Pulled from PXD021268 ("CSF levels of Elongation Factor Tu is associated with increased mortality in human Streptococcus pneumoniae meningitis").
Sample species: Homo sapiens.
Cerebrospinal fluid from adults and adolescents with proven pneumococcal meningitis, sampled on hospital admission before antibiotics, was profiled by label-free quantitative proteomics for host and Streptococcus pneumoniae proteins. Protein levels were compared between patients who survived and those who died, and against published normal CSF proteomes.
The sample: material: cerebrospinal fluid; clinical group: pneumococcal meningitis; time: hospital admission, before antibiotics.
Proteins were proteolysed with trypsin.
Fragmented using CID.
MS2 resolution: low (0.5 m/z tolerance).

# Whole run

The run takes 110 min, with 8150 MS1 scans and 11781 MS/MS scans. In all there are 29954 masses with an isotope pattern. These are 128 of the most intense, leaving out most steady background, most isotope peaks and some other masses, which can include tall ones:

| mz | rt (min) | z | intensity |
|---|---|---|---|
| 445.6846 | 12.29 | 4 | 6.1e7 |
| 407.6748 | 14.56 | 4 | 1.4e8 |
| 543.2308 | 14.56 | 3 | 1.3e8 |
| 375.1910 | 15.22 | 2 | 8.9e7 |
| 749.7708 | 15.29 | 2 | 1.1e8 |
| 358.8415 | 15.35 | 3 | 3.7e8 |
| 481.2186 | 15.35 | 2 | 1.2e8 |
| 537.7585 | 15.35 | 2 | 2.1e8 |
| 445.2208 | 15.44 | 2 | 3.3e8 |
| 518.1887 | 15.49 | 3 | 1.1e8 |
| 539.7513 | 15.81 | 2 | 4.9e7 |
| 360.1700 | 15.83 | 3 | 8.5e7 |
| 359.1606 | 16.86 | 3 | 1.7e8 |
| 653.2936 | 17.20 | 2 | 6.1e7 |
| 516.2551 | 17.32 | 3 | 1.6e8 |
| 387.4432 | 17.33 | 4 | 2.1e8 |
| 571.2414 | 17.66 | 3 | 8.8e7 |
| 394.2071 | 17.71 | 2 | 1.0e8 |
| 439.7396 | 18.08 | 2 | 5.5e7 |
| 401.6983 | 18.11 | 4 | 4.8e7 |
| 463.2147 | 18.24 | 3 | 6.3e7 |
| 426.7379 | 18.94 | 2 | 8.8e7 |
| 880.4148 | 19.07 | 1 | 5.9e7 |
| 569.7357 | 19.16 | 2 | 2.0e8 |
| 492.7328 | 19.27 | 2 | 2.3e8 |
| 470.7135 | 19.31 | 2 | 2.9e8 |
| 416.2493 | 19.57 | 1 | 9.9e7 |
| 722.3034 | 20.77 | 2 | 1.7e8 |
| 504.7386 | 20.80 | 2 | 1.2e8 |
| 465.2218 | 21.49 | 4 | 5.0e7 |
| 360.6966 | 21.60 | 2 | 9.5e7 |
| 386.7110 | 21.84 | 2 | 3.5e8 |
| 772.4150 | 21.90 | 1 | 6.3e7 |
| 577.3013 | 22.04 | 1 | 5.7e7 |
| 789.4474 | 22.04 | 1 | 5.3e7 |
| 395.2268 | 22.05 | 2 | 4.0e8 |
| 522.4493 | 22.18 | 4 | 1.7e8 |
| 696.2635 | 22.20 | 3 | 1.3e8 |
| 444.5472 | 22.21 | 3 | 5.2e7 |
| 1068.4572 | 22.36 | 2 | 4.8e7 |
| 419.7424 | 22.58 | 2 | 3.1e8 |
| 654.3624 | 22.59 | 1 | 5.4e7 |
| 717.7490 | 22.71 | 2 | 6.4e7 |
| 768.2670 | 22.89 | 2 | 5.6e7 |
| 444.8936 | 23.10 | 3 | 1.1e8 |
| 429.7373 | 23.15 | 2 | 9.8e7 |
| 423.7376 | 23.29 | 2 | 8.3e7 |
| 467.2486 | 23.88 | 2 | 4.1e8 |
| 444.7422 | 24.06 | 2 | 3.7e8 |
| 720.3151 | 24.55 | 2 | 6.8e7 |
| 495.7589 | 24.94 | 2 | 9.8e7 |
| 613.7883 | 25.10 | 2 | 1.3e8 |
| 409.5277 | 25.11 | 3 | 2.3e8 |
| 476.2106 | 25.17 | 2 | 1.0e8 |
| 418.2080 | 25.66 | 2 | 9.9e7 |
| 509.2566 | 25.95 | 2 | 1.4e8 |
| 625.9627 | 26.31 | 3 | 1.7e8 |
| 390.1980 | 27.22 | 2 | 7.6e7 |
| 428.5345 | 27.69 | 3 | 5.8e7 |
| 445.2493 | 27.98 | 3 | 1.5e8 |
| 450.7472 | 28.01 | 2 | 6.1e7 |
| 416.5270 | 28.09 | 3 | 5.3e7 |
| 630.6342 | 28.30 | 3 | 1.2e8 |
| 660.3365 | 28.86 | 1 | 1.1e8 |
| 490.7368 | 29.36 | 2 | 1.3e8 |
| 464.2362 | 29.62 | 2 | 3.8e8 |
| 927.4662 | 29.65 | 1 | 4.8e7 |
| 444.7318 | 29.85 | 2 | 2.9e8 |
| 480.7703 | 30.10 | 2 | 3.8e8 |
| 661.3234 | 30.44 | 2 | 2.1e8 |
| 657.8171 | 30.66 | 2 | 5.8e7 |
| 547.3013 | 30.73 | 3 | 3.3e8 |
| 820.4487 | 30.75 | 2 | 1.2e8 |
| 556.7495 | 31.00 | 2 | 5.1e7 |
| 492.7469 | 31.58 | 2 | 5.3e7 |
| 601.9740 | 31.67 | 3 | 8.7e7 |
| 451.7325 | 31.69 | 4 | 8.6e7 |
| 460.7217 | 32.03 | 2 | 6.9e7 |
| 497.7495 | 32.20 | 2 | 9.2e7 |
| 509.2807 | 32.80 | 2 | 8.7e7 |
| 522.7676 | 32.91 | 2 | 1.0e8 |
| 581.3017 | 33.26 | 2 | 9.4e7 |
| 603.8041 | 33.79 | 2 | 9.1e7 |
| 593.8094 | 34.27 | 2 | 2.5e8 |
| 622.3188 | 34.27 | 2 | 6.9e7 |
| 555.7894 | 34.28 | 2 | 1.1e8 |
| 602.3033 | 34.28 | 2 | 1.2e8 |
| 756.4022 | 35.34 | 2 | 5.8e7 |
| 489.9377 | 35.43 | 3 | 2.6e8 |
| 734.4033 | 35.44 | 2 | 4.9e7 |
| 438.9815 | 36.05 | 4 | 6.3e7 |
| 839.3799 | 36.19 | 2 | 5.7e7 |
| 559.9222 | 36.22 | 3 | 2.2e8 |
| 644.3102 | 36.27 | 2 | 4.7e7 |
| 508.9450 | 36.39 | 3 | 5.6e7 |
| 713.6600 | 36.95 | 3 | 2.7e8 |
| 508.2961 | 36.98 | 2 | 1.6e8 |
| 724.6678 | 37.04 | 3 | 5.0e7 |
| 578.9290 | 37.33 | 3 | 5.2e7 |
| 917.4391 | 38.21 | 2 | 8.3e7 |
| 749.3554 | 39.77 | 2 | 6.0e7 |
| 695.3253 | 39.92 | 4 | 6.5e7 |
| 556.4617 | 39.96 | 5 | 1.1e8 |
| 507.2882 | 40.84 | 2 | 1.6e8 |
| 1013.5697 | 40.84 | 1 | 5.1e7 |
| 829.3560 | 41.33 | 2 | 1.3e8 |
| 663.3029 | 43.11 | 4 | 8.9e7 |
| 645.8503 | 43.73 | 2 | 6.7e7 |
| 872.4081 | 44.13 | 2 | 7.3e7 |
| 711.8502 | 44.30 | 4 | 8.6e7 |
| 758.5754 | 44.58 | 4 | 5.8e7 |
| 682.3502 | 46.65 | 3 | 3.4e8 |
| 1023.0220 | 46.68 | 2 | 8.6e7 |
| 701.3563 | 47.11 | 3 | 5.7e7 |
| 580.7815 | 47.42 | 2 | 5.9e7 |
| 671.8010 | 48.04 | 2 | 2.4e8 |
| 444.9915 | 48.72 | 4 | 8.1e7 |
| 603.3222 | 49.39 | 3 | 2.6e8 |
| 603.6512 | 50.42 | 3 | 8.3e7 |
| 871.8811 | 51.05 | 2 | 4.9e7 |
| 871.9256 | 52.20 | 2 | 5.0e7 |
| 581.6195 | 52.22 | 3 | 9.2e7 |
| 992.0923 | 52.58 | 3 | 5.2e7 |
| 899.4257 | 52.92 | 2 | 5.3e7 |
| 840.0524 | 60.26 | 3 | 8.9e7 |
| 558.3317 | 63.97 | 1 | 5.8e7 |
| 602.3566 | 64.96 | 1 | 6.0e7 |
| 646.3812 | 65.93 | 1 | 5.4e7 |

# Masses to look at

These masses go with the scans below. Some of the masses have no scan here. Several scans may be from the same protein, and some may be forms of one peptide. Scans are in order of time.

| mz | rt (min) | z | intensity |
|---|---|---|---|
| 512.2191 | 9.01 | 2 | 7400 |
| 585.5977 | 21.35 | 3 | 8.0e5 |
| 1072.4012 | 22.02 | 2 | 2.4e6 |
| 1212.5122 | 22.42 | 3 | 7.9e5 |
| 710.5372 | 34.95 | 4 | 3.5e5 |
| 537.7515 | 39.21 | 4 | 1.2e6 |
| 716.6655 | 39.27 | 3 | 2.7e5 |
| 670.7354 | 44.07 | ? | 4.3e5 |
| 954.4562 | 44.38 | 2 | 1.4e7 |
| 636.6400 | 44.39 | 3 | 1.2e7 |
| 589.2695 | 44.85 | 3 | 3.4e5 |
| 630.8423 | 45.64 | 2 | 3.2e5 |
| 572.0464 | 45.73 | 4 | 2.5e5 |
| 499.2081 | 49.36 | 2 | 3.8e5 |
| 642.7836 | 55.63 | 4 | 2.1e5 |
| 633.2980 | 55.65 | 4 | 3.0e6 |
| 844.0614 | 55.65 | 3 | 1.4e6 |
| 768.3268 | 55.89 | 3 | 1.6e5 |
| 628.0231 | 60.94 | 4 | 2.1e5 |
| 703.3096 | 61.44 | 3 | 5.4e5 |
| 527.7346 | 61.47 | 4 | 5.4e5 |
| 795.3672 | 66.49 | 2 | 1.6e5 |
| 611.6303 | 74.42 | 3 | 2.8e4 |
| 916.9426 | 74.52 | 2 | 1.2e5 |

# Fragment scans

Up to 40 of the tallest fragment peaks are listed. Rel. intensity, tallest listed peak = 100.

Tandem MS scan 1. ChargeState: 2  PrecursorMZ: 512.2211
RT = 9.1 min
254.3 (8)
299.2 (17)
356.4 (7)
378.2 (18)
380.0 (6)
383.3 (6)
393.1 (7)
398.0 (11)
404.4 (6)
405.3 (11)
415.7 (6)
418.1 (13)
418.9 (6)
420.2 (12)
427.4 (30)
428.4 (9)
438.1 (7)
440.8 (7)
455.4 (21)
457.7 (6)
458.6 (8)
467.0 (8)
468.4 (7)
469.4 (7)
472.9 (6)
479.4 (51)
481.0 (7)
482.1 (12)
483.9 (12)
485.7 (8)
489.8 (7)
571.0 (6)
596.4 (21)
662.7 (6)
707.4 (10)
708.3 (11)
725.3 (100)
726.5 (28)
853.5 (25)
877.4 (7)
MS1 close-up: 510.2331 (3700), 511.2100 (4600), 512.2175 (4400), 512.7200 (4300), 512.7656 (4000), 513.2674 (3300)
Matches:
* LK[+57.0215]EC[+57.0215]C[+57.0215]EK (possible, 60%)
* [+57.0215]-IKEC[+57.0215]C[+57.0215]EK (unlikely, 15%)
From: Albumin (ALB, P02768) (or a close relative), if the peptide is right
Matched peaks, taking the likeliest candidate:
254.3 (8) ?
299.2 (17) b2
356.4 (7) ?
378.2 (18) ?
380.0 (6) ?
383.3 (6) ?
393.1 (7) ?
398.0 (11) ?
404.4 (6) ?
405.3 (11) ?
415.7 (6) ?
418.1 (13) ?
418.9 (6) ?
420.2 (12) ?
427.4 (30) ?
428.4 (9) ?
438.1 (7) ?
440.8 (7) ?
455.4 (21) ?
457.7 (6) ?
458.6 (8) ?
467.0 (8) ?
468.4 (7) ?
469.4 (7) ?
472.9 (6) ?
479.4 (51) ?
481.0 (7) ?
482.1 (12) ?
483.9 (12) ?
485.7 (8) ?
489.8 (7) ?
571.0 (6) ?
596.4 (21) y4
662.7 (6) ?
707.4 (10) y5-18
708.3 (11) y5-17
725.3 (100) y5
726.5 (28) y5 isotope
853.5 (25) ?
877.4 (7) b6

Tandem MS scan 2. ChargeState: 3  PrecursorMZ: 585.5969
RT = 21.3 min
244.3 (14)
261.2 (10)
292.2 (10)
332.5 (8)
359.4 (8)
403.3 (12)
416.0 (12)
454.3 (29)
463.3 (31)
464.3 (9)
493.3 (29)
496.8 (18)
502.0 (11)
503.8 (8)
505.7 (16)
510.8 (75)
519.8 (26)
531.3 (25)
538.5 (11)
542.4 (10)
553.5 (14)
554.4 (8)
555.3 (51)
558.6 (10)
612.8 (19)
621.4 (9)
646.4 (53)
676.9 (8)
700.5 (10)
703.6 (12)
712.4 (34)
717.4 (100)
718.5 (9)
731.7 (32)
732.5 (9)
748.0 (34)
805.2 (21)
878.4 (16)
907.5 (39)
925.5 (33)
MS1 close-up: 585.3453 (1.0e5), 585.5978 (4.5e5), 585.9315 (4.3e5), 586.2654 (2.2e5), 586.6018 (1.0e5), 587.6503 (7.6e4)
Matches:
* LTGRGAEDSLADQAANK and a potassium ion in place of a proton (+37.956 Da), position not fixed by the fragments (probable, 90%)
From: Serum amyloid A-2 protein (SAA2, P0DJI9)
Matched peaks:
244.3 (14) ?
261.2 (10) y2
292.2 (10) ?
332.5 (8) ?
359.4 (8) y7(2+)
403.3 (12) y4
416.0 (12) y8(2+)
454.3 (29) b9-18(2+)
463.3 (31) b9(2+)
464.3 (9) ?
493.3 (29) ?
496.8 (18) ?
502.0 (11) ?
503.8 (8) ?
505.7 (16) ?
510.8 (75) b10-18(2+)
519.8 (26) b10(2+)
531.3 (25) y5
538.5 (11) ?
542.4 (10) ?
553.5 (14) ?
554.4 (8) ?
555.3 (51) b11(2+)
558.6 (10) ?
612.8 (19) b12(2+)
621.4 (9) ?
646.4 (53) y6
676.9 (8) b13(2+)
700.5 (10) ?
703.6 (12) ?
712.4 (34) b14(2+)
717.4 (100) y7
718.5 (9) y7 isotope
731.7 (32) ?
732.5 (9) ?
748.0 (34) b15(2+)
805.2 (21) b16(2+)
878.4 (16) ?
907.5 (39) b9-18
925.5 (33) b9

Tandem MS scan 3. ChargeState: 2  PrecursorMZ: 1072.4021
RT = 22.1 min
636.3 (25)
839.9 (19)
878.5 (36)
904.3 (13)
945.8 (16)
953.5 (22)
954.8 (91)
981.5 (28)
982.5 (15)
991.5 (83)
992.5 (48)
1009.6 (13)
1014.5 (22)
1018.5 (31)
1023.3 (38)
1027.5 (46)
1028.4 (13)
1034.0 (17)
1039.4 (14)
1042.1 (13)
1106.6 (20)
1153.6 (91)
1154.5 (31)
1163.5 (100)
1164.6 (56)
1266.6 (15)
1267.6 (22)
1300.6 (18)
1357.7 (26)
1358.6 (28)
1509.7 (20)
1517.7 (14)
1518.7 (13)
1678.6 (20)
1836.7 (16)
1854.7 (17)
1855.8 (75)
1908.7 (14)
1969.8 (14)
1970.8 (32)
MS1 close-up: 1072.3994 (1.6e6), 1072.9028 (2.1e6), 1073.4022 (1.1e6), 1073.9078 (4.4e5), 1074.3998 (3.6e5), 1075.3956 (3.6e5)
Matches:
* VHTEC[+57.0215]C[+57.0215]H[+57.0215]GDLLEC[+57.0215]ADDR (likely, 70%)
* VHTE[+57.0215]C[+57.0215]C[+57.0215]HGDLLEC[+57.0215]ADDR (unlikely, 5%)
From: Albumin (ALB, P02768), if the peptide is right
Matched peaks, taking the likeliest candidate:
636.3 (25) y5
839.9 (19) ?
878.5 (36) y7
904.3 (13) y14(2+)
945.8 (16) ?
953.5 (22) a7
954.8 (91) y15(2+)
981.5 (28) b7
982.5 (15) b7 isotope
991.5 (83) y8
992.5 (48) y8 isotope
1009.6 (13) ?
1014.5 (22) ?
1018.5 (31) ?
1023.3 (38) y16(2+)
1027.5 (46) ?
1028.4 (13) ?
1034.0 (17) ?
1039.4 (14) ?
1042.1 (13) ?
1106.6 (20) y9
1153.6 (91) b9
1154.5 (31) b9 isotope
1163.5 (100) y10
1164.6 (56) y10 isotope
1266.6 (15) b10
1267.6 (22) ?
1300.6 (18) ?
1357.7 (26) y11
1358.6 (28) y11 isotope
1509.7 (20) ?
1517.7 (14) y12
1518.7 (13) y12 isotope
1678.6 (20) ?
1836.7 (16) b15-18
1854.7 (17) b15
1855.8 (75) ?
1908.7 (14) ?
1969.8 (14) b16
1970.8 (32) ?

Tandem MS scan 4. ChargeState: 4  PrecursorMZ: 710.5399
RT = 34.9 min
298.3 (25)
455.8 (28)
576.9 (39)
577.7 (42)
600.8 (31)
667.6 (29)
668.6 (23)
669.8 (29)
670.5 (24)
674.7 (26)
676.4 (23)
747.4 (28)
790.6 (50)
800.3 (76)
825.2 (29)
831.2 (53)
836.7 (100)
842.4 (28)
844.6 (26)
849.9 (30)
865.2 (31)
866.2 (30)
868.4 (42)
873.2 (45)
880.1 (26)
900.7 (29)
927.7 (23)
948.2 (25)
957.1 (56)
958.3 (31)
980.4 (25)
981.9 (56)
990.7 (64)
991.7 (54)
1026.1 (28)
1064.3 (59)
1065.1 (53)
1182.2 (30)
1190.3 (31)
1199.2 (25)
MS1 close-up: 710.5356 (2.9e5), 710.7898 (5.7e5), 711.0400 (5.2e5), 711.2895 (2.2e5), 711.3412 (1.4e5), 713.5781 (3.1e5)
Matches:
* WQQGNVFSC[+57.0215]SVMHEALHNHYTQK with a calcium ion in place of two protons (+37.947 Da); the site is not settled (possible, 40%)
From: Immunoglobulin gamma-1 heavy chain (P0DOX5) (or a close relative), if the peptide is right
Matched peaks:
298.3 (25) ?
455.8 (28) ?
576.9 (39) ?
577.7 (42) ?
600.8 (31) ?
667.6 (29) ?
668.6 (23) ?
669.8 (29) ?
670.5 (24) ?
674.7 (26) ?
676.4 (23) y5
747.4 (28) ?
790.6 (50) y6
800.3 (76) ?
825.2 (29) ?
831.2 (53) ?
836.7 (100) ?
842.4 (28) b7-18 or y21(3+)
844.6 (26) ?
849.9 (30) ?
865.2 (31) b14(2+)
866.2 (30) ?
868.4 (42) ?
873.2 (45) ?
880.1 (26) ?
900.7 (29) b15(2+)
927.7 (23) y7
948.2 (25) b16-18(2+)
957.1 (56) b16(2+)
958.3 (31) ?
980.4 (25) ?
981.9 (56) ?
990.7 (64) y16(2+)
991.7 (54) ?
1026.1 (28) ?
1064.3 (59) y17(2+)
1065.1 (53) ?
1182.2 (30) ?
1190.3 (31) ?
1199.2 (25) y20(2+)

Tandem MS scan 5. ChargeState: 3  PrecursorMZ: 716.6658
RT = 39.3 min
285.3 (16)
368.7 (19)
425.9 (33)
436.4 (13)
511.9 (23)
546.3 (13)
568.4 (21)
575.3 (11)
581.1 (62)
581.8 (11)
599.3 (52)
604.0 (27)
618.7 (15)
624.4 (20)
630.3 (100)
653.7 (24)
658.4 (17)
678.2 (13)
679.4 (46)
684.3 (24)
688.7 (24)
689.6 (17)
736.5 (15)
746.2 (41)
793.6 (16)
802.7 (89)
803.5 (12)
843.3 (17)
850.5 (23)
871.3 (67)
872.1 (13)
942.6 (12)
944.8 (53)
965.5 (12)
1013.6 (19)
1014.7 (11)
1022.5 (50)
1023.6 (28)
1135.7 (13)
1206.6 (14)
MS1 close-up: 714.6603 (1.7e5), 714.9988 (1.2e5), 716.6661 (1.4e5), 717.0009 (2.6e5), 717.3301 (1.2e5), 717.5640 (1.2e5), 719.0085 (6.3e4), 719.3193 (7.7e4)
Matches:
* IFFHLNAVALGDGGHYTC[+57.0215]R (confident, 99%)
From: Alpha-1B-glycoprotein (A1BG, P04217)
Matched peaks:
285.3 (16) ?
368.7 (19) y5(2+)
425.9 (33) y7(2+)
436.4 (13) y3
511.9 (23) y9(2+)
546.3 (13) ?
568.4 (21) y10(2+)
575.3 (11) ?
581.1 (62) y16(3+)
581.8 (11) ?
599.3 (52) y4
604.0 (27) y11(2+)
618.7 (15) ?
624.4 (20) ?
630.3 (100) y17(3+)
653.7 (24) y12(2+)
658.4 (17) b5
678.2 (13) b13(2+)
679.4 (46) y18(3+)
684.3 (24) ?
688.7 (24) y13(2+)
689.6 (17) ?
736.5 (15) ?
746.2 (41) y14(2+)
793.6 (16) y15-18(2+) or y6
802.7 (89) y15(2+)
803.5 (12) ?
843.3 (17) ?
850.5 (23) y7
871.3 (67) y16(2+)
872.1 (13) ?
942.6 (12) b8
944.8 (53) y17(2+)
965.5 (12) y8
1013.6 (19) b9
1014.7 (11) b9 isotope
1022.5 (50) y9
1023.6 (28) y9 isotope
1135.7 (13) y10
1206.6 (14) y11

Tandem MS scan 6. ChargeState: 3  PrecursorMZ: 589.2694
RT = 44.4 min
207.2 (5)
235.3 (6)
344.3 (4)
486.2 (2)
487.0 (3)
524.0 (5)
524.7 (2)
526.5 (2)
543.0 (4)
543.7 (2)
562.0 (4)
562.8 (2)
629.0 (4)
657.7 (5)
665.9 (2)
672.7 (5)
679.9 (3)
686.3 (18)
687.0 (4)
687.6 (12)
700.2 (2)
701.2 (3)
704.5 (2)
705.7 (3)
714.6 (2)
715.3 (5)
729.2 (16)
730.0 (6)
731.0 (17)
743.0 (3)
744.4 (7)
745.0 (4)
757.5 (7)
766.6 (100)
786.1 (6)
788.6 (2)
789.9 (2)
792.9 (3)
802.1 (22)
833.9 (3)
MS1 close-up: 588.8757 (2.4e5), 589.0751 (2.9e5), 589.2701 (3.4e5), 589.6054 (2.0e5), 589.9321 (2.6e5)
Matches: unknown

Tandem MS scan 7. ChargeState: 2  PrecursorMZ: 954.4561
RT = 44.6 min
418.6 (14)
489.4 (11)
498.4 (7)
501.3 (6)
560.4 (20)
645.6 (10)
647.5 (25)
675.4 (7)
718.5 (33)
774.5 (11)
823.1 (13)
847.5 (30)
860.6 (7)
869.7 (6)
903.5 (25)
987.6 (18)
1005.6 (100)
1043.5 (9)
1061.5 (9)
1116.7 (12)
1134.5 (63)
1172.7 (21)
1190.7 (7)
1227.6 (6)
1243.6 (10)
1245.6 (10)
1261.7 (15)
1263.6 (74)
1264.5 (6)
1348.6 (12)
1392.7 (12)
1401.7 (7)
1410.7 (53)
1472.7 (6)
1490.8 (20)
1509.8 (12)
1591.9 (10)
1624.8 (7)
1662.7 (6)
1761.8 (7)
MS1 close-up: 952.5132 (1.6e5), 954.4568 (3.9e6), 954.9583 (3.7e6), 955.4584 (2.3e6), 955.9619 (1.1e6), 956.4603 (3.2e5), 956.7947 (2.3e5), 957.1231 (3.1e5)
Matches:
* AVLDVFEEGTEASAATAVK (confident, 99%)
From: Alpha-1-antichymotrypsin (SERPINA3, P01011)
Matched peaks:
418.6 (14) ?
489.4 (11) y5
498.4 (7) b5
501.3 (6) ?
560.4 (20) y6
645.6 (10) b6
647.5 (25) y7
675.4 (7) ?
718.5 (33) y8
774.5 (11) b7
823.1 (13) ?
847.5 (30) y9
860.6 (7) y17-18(2+)
869.7 (6) y17(2+)
903.5 (25) b8
987.6 (18) y11-18
1005.6 (100) y11
1043.5 (9) b10-18
1061.5 (9) b10
1116.7 (12) y12-18
1134.5 (63) y12
1172.7 (21) b11-18
1190.7 (7) b11
1227.6 (6) ?
1243.6 (10) b12-18
1245.6 (10) y13-18
1261.7 (15) b12
1263.6 (74) y13
1264.5 (6) y13 isotope
1348.6 (12) b13
1392.7 (12) y14-18
1401.7 (7) b14-18
1410.7 (53) y14
1472.7 (6) b15-18
1490.8 (20) b15
1509.8 (12) y15
1591.9 (10) b16
1624.8 (7) y16
1662.7 (6) b17
1761.8 (7) b18

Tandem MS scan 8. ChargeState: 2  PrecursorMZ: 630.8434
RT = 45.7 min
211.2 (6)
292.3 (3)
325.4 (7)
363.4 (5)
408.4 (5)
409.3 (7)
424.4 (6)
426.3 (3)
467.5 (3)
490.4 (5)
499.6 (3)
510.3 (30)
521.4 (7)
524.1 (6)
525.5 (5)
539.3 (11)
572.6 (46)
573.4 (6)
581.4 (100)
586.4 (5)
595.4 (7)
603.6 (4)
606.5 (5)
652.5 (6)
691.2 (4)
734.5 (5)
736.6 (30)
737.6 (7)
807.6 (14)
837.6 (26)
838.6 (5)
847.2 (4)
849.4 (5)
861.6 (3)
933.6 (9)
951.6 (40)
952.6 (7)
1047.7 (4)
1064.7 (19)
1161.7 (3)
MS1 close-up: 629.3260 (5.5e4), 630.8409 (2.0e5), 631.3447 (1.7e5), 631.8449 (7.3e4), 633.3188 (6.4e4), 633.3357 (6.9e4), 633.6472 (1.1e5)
Matches:
* VPLNTIIFMGR (confident, 99%)
From: Antithrombin-III (SERPINC1, P01008)
Matched peaks:
211.2 (6) ?
292.3 (3) b3-18
325.4 (7) ?
363.4 (5) y3
408.4 (5) ?
409.3 (7) ?
424.4 (6) b4
426.3 (3) ?
467.5 (3) ?
490.4 (5) ?
499.6 (3) ?
510.3 (30) y4
521.4 (7) ?
524.1 (6) ?
525.5 (5) b5
539.3 (11) ?
572.6 (46) y10-18(2+)
573.4 (6) ?
581.4 (100) y10(2+)
586.4 (5) ?
595.4 (7) ?
603.6 (4) ?
606.5 (5) ?
652.5 (6) ?
691.2 (4) ?
734.5 (5) b7-17
736.6 (30) y6
737.6 (7) y6 isotope
807.6 (14) ?
837.6 (26) y7
838.6 (5) y7 isotope
847.2 (4) ?
849.4 (5) ?
861.6 (3) ?
933.6 (9) y8-18
951.6 (40) y8
952.6 (7) y8 isotope
1047.7 (4) y9-17
1064.7 (19) y9
1161.7 (3) y10

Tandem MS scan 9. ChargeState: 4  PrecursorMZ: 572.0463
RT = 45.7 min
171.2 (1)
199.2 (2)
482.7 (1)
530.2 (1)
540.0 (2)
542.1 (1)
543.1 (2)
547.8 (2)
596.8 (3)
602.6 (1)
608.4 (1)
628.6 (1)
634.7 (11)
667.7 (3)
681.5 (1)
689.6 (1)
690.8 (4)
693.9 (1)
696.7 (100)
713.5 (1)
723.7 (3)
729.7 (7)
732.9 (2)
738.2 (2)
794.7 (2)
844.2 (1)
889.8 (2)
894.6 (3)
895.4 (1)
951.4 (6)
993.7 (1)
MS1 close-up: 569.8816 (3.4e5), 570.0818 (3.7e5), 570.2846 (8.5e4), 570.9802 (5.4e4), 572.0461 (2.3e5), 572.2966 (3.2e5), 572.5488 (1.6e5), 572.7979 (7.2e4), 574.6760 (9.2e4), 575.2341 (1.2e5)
Matches:
* VVSVLTVLHQDWLNGKE[+57.0215]YK (possible, 50%)
* VVSVLTVLHQDWLNGK[+57.0215]EYK (unlikely, 15%)
From: Immunoglobulin gamma-1 heavy chain (P0DOX5) (or a close relative), if the peptide is right
Matched peaks, taking the likeliest candidate:
171.2 (1) ?
199.2 (2) b2
482.7 (1) ?
530.2 (1) ?
540.0 (2) ?
542.1 (1) ?
543.1 (2) ?
547.8 (2) ?
596.8 (3) ?
602.6 (1) ?
608.4 (1) ?
628.6 (1) ?
634.7 (11) y15(3+)
667.7 (3) y16(3+)
681.5 (1) ?
689.6 (1) ?
690.8 (4) ?
693.9 (1) ?
696.7 (100) y17(3+)
713.5 (1) ?
723.7 (3) ?
729.7 (7) ?
732.9 (2) ?
738.2 (2) y11(2+)
794.7 (2) ?
844.2 (1) ?
889.8 (2) ?
894.6 (3) y14(2+)
895.4 (1) ?
951.4 (6) y15(2+)
993.7 (1) ?

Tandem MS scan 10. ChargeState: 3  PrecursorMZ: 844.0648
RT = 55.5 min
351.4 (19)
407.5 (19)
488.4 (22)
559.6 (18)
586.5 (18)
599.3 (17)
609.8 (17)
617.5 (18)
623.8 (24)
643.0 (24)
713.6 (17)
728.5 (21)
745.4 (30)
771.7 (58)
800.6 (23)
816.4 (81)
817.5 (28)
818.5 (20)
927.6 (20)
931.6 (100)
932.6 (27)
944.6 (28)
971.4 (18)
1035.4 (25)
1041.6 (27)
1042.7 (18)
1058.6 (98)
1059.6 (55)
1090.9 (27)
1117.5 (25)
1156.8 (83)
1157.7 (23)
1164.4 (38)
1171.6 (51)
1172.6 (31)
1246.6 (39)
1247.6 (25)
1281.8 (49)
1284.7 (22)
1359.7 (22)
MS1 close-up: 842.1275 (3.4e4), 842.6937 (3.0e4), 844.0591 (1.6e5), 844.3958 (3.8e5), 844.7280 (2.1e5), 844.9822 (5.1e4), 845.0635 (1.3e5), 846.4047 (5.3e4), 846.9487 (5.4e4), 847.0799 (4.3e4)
Matches:
* SMGGKEDLIWELLNQAQEHFGK (confident, 99%)
From: Serotransferrin (TF, P02787)
Matched peaks:
351.4 (19) y3
407.5 (19) ?
488.4 (22) y4
559.6 (18) b10(2+)
586.5 (18) y10(2+)
599.3 (17) y5-18
609.8 (17) y15(3+)
617.5 (18) y5
623.8 (24) b11(2+)
643.0 (24) y11(2+)
713.6 (17) ?
728.5 (21) ?
745.4 (30) y6
771.7 (58) y20(3+)
800.6 (23) y13(2+)
816.4 (81) y7
817.5 (28) y7 isotope
818.5 (20) ?
927.6 (20) y8-17
931.6 (100) b9
932.6 (27) b9 isotope
944.6 (28) y8
971.4 (18) y16(2+)
1035.4 (25) y17(2+)
1041.6 (27) y9-17
1042.7 (18) y9-17 isotope
1058.6 (98) y9
1059.6 (55) y9 isotope
1090.9 (27) b19(2+) or y18-18(2+)
1117.5 (25) b10
1156.8 (83) y20(2+)
1157.7 (23) ?
1164.4 (38) b20(2+)
1171.6 (51) y10
1172.6 (31) y10 isotope
1246.6 (39) b11
1247.6 (25) b11 isotope
1281.8 (49) ?
1284.7 (22) y11
1359.7 (22) b12

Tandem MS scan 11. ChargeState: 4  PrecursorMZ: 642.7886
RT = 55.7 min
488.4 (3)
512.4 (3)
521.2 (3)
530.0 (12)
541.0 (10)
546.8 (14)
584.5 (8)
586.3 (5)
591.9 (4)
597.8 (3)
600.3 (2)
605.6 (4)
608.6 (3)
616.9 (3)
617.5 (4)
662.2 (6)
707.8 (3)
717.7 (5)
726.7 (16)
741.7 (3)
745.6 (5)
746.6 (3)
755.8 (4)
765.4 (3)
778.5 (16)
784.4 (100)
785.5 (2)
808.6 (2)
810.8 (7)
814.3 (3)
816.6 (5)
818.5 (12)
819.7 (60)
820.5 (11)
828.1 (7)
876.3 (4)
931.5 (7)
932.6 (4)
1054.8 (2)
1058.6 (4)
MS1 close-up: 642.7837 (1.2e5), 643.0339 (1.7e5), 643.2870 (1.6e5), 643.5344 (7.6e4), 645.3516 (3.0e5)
Against scan 10, the neutral mass is about 37.95 Da heavier. Shared peaks include scan 10's b9, y4, y5, y6, y7 and y9. Shifted by that mass, divided by the ion's charge: scan 10's y13(2+) to 819.7, y20(3+) to 784.4.
Matches:
* SMGGKEDLIWELLNQAQEHFGK and a potassium ion in place of a proton (+37.956 Da), position not fixed by the fragments (probable, 90%)
From: Serotransferrin (TF, P02787)
Matched peaks:
488.4 (3) y4
512.4 (3) ?
521.2 (3) ?
530.0 (12) y9(2+)
541.0 (10) y13-18(3+) or y13-17(3+)
546.8 (14) y13(3+)
584.5 (8) ?
586.3 (5) ?
591.9 (4) ?
597.8 (3) ?
600.3 (2) ?
605.6 (4) ?
608.6 (3) ?
616.9 (3) ?
617.5 (4) y5
662.2 (6) ?
707.8 (3) ?
717.7 (5) ?
726.7 (16) y12(2+)
741.7 (3) ?
745.6 (5) y6
746.6 (3) y6 isotope
755.8 (4) ?
765.4 (3) ?
778.5 (16) y20-18(3+) or y20-17(3+)
784.4 (100) y20(3+)
785.5 (2) ?
808.6 (2) ?
810.8 (7) ?
814.3 (3) ?
816.6 (5) y7
818.5 (12) b8
819.7 (60) y13(2+)
820.5 (11) ?
828.1 (7) ?
876.3 (4) ?
931.5 (7) b9
932.6 (4) ?
1054.8 (2) ?
1058.6 (4) y9

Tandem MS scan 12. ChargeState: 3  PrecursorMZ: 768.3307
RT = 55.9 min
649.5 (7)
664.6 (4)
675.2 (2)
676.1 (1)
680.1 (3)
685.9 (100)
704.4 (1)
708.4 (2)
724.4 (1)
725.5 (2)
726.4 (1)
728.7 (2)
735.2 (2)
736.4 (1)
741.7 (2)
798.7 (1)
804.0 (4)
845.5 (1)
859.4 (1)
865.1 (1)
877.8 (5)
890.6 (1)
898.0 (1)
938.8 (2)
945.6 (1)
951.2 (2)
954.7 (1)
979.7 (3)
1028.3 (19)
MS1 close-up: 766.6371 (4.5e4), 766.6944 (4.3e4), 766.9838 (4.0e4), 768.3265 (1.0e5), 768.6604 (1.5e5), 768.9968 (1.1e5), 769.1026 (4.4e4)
Matches: no confident match

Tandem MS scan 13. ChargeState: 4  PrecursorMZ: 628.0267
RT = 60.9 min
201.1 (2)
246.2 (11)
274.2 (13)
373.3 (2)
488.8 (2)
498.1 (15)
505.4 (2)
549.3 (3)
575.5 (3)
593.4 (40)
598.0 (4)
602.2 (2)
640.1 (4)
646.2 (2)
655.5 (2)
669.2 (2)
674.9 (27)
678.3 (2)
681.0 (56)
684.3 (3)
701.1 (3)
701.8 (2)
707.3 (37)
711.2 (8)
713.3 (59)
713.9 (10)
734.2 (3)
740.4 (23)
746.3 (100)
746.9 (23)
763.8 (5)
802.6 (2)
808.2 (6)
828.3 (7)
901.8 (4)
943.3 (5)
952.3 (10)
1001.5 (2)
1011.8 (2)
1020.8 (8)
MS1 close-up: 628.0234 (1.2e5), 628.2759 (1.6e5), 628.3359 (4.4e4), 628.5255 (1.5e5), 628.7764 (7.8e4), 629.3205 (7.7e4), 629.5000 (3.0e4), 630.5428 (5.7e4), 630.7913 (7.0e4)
Matches: unknown

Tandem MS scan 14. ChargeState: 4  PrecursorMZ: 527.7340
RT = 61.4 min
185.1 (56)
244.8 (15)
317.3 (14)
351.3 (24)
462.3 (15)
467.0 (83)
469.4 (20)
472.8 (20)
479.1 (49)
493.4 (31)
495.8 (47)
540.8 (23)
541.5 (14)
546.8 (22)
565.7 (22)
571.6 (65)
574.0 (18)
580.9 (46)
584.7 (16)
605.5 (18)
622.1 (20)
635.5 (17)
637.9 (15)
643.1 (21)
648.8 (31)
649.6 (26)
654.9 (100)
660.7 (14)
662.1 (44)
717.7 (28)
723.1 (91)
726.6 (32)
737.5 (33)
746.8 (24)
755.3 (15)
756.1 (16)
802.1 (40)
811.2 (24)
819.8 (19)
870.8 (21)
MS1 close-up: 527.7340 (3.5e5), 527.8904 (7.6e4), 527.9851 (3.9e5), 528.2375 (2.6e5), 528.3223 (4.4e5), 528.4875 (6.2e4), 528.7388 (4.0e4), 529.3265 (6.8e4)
Against scan 11, this peptide measures about 460.22 Da lighter. Shared peaks include scan 11's y12(2+), y13(2+) and y13(3+).
Matches:
* EDLIWELLNQAQEHFGK and a calcium ion in place of two protons (+37.947 Da), position not fixed by the fragments (probable, 90%)
From: Serotransferrin (TF, P02787)
Matched peaks:
185.1 (56) ?
244.8 (15) y4(2+) or b2
317.3 (14) ?
351.3 (24) y3
462.3 (15) ?
467.0 (83) ?
469.4 (20) ?
472.8 (20) y8(2+)
479.1 (49) ?
493.4 (31) ?
495.8 (47) ?
540.8 (23) ?
541.5 (14) ?
546.8 (22) y13(3+)
565.7 (22) ?
571.6 (65) ?
574.0 (18) b9-18(2+)
580.9 (46) ?
584.7 (16) y14(3+)
605.5 (18) ?
622.1 (20) y15(3+)
635.5 (17) ?
637.9 (15) b10-18(2+)
643.1 (21) y11(2+)
648.8 (31) ?
649.6 (26) ?
654.9 (100) ?
660.7 (14) y16(3+)
662.1 (44) ?
717.7 (28) ?
723.1 (91) ?
726.6 (32) y12(2+)
737.5 (33) b12-18(2+)
746.8 (24) b12(2+)
755.3 (15) ?
756.1 (16) ?
802.1 (40) b13-18(2+)
811.2 (24) ?
819.8 (19) y13(2+)
870.8 (21) ?

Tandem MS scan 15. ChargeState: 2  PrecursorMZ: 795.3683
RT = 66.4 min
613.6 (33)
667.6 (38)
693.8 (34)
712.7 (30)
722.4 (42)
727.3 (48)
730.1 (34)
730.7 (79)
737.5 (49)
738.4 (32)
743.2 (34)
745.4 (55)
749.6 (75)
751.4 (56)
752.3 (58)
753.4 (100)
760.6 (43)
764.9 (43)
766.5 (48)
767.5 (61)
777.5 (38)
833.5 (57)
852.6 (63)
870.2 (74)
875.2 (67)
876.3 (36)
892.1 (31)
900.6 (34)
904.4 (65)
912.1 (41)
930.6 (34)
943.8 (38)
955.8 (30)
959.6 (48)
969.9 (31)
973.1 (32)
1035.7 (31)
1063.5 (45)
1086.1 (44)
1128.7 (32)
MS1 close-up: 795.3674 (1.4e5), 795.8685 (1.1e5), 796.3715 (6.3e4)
Matches: not identified

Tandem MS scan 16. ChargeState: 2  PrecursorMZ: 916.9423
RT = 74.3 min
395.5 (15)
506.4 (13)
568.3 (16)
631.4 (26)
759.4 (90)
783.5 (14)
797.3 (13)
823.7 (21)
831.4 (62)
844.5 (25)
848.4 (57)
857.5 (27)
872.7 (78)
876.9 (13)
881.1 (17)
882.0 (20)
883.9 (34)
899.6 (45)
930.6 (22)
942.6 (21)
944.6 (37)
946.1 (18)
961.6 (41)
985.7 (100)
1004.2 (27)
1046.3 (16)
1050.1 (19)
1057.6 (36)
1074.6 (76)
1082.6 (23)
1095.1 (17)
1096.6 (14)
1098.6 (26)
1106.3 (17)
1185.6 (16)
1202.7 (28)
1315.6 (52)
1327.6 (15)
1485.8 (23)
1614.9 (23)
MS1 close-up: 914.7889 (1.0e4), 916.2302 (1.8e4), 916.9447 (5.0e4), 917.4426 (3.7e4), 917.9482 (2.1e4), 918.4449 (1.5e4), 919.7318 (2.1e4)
Matches:
* DYNLNDILLQLGIEEA (confident, 99%)
From: Alpha-1-antichymotrypsin (SERPINA3, P01011)
Matched peaks:
395.5 (15) ?
506.4 (13) b4
568.3 (16) ?
631.4 (26) y6
759.4 (90) y7
783.5 (14) ?
797.3 (13) ?
823.7 (21) ?
831.4 (62) b7-17
844.5 (25) ?
848.4 (57) b7
857.5 (27) ?
872.7 (78) y8
876.9 (13) ?
881.1 (17) ?
882.0 (20) ?
883.9 (34) ?
899.6 (45) ?
930.6 (22) ?
942.6 (21) ?
944.6 (37) ?
946.1 (18) ?
961.6 (41) b8
985.7 (100) y9
1004.2 (27) ?
1046.3 (16) ?
1050.1 (19) ?
1057.6 (36) ?
1074.6 (76) b9
1082.6 (23) ?
1095.1 (17) ?
1096.6 (14) ?
1098.6 (26) y10
1106.3 (17) ?
1185.6 (16) b10-17
1202.7 (28) b10
1315.6 (52) b11
1327.6 (15) ?
1485.8 (23) b13
1614.9 (23) b14

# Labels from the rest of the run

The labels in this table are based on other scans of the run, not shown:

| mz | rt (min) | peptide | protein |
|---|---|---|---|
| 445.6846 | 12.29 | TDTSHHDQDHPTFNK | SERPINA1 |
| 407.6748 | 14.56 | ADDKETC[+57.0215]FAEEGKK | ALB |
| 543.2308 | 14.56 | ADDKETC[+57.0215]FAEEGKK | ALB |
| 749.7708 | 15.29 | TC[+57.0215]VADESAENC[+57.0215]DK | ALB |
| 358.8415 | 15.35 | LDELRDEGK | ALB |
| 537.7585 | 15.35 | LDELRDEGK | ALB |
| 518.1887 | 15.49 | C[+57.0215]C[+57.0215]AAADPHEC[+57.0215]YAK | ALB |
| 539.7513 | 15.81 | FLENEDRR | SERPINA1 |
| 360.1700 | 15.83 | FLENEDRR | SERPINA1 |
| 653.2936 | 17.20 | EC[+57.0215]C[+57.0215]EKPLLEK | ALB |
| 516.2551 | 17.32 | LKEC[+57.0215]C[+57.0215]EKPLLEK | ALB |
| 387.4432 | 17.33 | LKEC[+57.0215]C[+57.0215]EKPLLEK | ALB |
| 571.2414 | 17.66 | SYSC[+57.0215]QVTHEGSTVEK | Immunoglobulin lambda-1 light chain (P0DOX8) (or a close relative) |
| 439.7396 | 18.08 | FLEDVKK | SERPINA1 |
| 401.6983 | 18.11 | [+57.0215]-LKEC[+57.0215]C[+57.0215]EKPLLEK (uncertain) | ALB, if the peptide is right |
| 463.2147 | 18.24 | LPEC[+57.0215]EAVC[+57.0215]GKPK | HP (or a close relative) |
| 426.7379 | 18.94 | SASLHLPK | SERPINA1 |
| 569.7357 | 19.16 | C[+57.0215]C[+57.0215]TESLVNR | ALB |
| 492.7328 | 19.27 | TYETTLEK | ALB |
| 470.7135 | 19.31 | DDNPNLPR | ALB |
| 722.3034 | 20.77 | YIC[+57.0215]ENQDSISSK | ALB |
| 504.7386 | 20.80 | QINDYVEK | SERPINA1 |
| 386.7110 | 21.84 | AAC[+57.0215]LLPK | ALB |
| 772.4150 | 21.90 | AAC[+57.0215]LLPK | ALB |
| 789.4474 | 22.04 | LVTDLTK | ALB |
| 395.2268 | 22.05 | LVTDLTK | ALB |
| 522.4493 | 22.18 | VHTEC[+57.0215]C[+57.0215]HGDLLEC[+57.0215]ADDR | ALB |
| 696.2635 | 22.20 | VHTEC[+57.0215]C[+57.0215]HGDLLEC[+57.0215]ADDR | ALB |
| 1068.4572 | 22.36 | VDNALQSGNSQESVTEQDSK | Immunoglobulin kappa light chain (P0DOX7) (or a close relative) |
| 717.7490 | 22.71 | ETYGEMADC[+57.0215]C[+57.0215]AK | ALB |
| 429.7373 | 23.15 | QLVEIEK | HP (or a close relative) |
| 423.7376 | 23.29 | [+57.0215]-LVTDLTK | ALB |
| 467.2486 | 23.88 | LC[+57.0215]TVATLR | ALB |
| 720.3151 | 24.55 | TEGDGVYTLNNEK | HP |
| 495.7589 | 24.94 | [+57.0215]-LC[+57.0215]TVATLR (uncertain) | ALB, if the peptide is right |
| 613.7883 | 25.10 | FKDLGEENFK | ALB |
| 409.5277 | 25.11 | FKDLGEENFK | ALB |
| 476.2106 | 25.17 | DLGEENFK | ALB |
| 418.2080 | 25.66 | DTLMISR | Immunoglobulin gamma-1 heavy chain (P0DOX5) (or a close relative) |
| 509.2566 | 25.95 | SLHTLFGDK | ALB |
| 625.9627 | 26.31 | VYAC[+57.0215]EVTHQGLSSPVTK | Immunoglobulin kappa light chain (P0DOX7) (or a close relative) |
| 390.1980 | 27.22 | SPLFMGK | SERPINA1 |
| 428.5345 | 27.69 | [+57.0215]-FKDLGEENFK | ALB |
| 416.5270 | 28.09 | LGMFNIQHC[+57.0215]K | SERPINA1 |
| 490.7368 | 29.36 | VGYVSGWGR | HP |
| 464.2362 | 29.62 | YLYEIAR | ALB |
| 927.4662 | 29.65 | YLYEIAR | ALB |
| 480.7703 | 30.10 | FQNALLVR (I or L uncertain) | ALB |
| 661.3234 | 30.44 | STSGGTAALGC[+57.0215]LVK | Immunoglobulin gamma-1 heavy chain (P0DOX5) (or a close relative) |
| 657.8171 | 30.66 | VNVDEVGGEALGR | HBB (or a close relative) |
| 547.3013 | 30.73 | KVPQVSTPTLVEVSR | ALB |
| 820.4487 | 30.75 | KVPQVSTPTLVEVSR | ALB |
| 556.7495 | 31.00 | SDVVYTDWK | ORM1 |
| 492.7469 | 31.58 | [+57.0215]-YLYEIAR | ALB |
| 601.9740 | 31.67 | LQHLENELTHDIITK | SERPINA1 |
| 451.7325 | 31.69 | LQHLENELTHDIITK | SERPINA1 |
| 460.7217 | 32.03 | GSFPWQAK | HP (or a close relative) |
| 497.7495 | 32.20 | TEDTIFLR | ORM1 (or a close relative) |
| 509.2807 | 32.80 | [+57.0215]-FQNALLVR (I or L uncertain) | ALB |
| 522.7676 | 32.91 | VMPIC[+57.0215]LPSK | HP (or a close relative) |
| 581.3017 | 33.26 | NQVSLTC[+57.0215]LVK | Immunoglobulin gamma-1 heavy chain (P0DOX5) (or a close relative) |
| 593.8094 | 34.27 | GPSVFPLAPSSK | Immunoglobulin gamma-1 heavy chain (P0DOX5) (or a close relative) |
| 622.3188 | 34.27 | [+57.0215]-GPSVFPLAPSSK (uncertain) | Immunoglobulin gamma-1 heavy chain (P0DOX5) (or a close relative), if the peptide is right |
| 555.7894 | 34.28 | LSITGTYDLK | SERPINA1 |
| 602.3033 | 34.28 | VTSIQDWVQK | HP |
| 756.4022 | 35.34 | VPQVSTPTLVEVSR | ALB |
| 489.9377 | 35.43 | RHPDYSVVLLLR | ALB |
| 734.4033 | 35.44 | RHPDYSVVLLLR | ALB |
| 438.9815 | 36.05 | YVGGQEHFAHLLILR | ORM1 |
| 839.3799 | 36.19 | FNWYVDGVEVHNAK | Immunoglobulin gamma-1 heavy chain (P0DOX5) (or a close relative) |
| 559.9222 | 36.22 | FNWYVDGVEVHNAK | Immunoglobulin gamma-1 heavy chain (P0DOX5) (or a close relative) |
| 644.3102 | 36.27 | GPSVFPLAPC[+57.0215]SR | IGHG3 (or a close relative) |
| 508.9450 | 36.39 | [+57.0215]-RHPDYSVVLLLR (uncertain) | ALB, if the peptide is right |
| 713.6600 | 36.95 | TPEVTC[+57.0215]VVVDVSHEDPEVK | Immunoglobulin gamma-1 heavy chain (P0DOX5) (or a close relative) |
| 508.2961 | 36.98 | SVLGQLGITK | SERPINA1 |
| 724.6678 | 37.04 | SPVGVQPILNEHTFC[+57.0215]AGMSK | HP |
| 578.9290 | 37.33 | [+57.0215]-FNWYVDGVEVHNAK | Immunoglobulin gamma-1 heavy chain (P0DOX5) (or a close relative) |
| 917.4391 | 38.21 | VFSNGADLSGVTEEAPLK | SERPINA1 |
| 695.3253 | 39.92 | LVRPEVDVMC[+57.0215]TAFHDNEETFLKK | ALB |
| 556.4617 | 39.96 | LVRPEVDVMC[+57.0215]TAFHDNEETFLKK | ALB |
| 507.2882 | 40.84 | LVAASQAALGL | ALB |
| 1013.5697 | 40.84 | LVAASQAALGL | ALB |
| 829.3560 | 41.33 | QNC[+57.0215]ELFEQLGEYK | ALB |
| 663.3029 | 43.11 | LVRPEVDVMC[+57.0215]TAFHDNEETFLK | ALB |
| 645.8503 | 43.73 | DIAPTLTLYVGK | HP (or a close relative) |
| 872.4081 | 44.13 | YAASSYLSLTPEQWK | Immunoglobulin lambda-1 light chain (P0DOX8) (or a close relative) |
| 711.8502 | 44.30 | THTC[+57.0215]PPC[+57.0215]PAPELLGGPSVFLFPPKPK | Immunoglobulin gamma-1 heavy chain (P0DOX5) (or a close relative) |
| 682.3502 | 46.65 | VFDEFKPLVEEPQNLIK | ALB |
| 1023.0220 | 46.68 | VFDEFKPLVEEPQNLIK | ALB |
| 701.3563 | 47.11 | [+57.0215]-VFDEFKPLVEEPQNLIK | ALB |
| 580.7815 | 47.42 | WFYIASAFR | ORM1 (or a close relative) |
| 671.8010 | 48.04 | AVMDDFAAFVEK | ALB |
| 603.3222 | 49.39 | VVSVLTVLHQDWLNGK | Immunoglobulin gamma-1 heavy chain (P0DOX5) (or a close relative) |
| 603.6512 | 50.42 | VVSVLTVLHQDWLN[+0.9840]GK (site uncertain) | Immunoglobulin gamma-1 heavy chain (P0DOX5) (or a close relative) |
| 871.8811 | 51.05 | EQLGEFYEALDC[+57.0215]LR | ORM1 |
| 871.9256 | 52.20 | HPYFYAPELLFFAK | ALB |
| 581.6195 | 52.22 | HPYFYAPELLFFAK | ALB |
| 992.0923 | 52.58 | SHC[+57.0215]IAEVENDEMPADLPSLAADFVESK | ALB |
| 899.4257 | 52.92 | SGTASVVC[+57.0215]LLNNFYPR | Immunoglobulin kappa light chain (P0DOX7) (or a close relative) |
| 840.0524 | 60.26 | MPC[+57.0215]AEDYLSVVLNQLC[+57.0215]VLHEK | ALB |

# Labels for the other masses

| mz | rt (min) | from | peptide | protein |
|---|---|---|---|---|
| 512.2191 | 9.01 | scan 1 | LK[+57.0215]EC[+57.0215]C[+57.0215]EK (uncertain) | ALB (or a close relative), if the peptide is right |
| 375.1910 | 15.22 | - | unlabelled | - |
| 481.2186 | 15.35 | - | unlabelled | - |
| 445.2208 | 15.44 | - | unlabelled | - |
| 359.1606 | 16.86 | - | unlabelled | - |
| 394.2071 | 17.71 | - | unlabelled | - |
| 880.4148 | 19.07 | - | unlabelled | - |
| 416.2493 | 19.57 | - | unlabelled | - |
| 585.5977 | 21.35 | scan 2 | LTGRGAEDSLADQAANK + a potassium ion in place of a proton (+37.956 Da) (site open) | SAA2 |
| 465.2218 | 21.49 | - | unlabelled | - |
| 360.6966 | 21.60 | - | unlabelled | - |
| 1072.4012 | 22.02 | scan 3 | VHTEC[+57.0215]C[+57.0215]H[+57.0215]GDLLEC[+57.0215]ADDR (uncertain) | ALB, if the peptide is right |
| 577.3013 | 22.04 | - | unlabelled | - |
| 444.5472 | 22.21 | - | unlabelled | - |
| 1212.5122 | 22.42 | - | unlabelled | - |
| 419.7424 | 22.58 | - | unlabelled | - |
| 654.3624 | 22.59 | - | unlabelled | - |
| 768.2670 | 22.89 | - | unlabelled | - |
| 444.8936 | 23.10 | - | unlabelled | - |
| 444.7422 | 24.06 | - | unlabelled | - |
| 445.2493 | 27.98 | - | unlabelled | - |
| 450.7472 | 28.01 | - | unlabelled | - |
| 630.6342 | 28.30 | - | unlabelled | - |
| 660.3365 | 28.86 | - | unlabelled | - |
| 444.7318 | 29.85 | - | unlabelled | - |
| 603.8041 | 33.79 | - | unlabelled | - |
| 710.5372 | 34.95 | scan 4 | WQQGNVFSC[+57.0215]SVMHEALHNHYTQK with a calcium ion in place of two protons (+37.947 Da) (unlocalised) (only a guess) | Immunoglobulin gamma-1 heavy chain (P0DOX5) (or a close relative), if the peptide is right |
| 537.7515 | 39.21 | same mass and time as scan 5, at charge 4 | IFFHLNAVALGDGGHYTC[+57.0215]R | A1BG |
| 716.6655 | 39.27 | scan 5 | IFFHLNAVALGDGGHYTC[+57.0215]R | A1BG |
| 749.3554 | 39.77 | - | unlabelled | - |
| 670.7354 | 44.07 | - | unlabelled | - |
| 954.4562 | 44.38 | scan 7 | AVLDVFEEGTEASAATAVK | SERPINA3 |
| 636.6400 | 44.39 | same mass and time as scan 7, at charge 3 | AVLDVFEEGTEASAATAVK | SERPINA3 |
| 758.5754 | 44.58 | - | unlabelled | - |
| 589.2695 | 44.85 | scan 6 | unlabelled | - |
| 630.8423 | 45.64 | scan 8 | VPLNTIIFMGR | SERPINC1 |
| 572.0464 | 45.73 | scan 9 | VVSVLTVLHQDWLNGKE[+57.0215]YK (uncertain) | Immunoglobulin gamma-1 heavy chain (P0DOX5) (or a close relative), if the peptide is right |
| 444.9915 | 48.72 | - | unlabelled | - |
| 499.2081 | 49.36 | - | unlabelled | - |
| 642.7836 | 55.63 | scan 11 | SMGGKEDLIWELLNQAQEHFGK and a potassium ion in place of a proton (+37.956 Da), position not fixed by the fragments | TF |
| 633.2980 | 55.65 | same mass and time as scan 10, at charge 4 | SMGGKEDLIWELLNQAQEHFGK | TF |
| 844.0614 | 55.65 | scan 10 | SMGGKEDLIWELLNQAQEHFGK | TF |
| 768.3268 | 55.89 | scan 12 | unlabelled | - |
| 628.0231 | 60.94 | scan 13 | unlabelled | - |
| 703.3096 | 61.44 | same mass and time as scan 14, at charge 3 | EDLIWELLNQAQEHFGK, carrying a calcium ion in place of two protons (+37.947 Da) at an undetermined site | TF |
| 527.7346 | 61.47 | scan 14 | EDLIWELLNQAQEHFGK with a calcium ion in place of two protons (+37.947 Da); the site is not settled | TF |
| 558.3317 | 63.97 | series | probably an ethoxylated polymer, in a series 44.026 Da apart in neutral mass | - |
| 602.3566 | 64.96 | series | probably an ethoxylated polymer, in a series 44.026 Da apart in neutral mass | - |
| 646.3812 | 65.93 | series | probably an ethoxylated polymer, in a series 44.026 Da apart in neutral mass | - |
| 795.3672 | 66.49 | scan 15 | unlabelled | - |
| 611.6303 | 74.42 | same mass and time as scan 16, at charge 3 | DYNLNDILLQLGIEEA | SERPINA3 |
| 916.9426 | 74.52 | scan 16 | DYNLNDILLQLGIEEA | SERPINA3 |

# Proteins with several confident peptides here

- Scans 7 and 16: 2 peptides of Alpha-1-antichymotrypsin (SERPINA3, P01011). These scans cover residues 321-336 and 361-379 of its 423 residues.
- Scans 10, 11 and 14: 2 peptides of Serotransferrin (TF, P02787). These scans cover residues 274-295 of its 698 residues.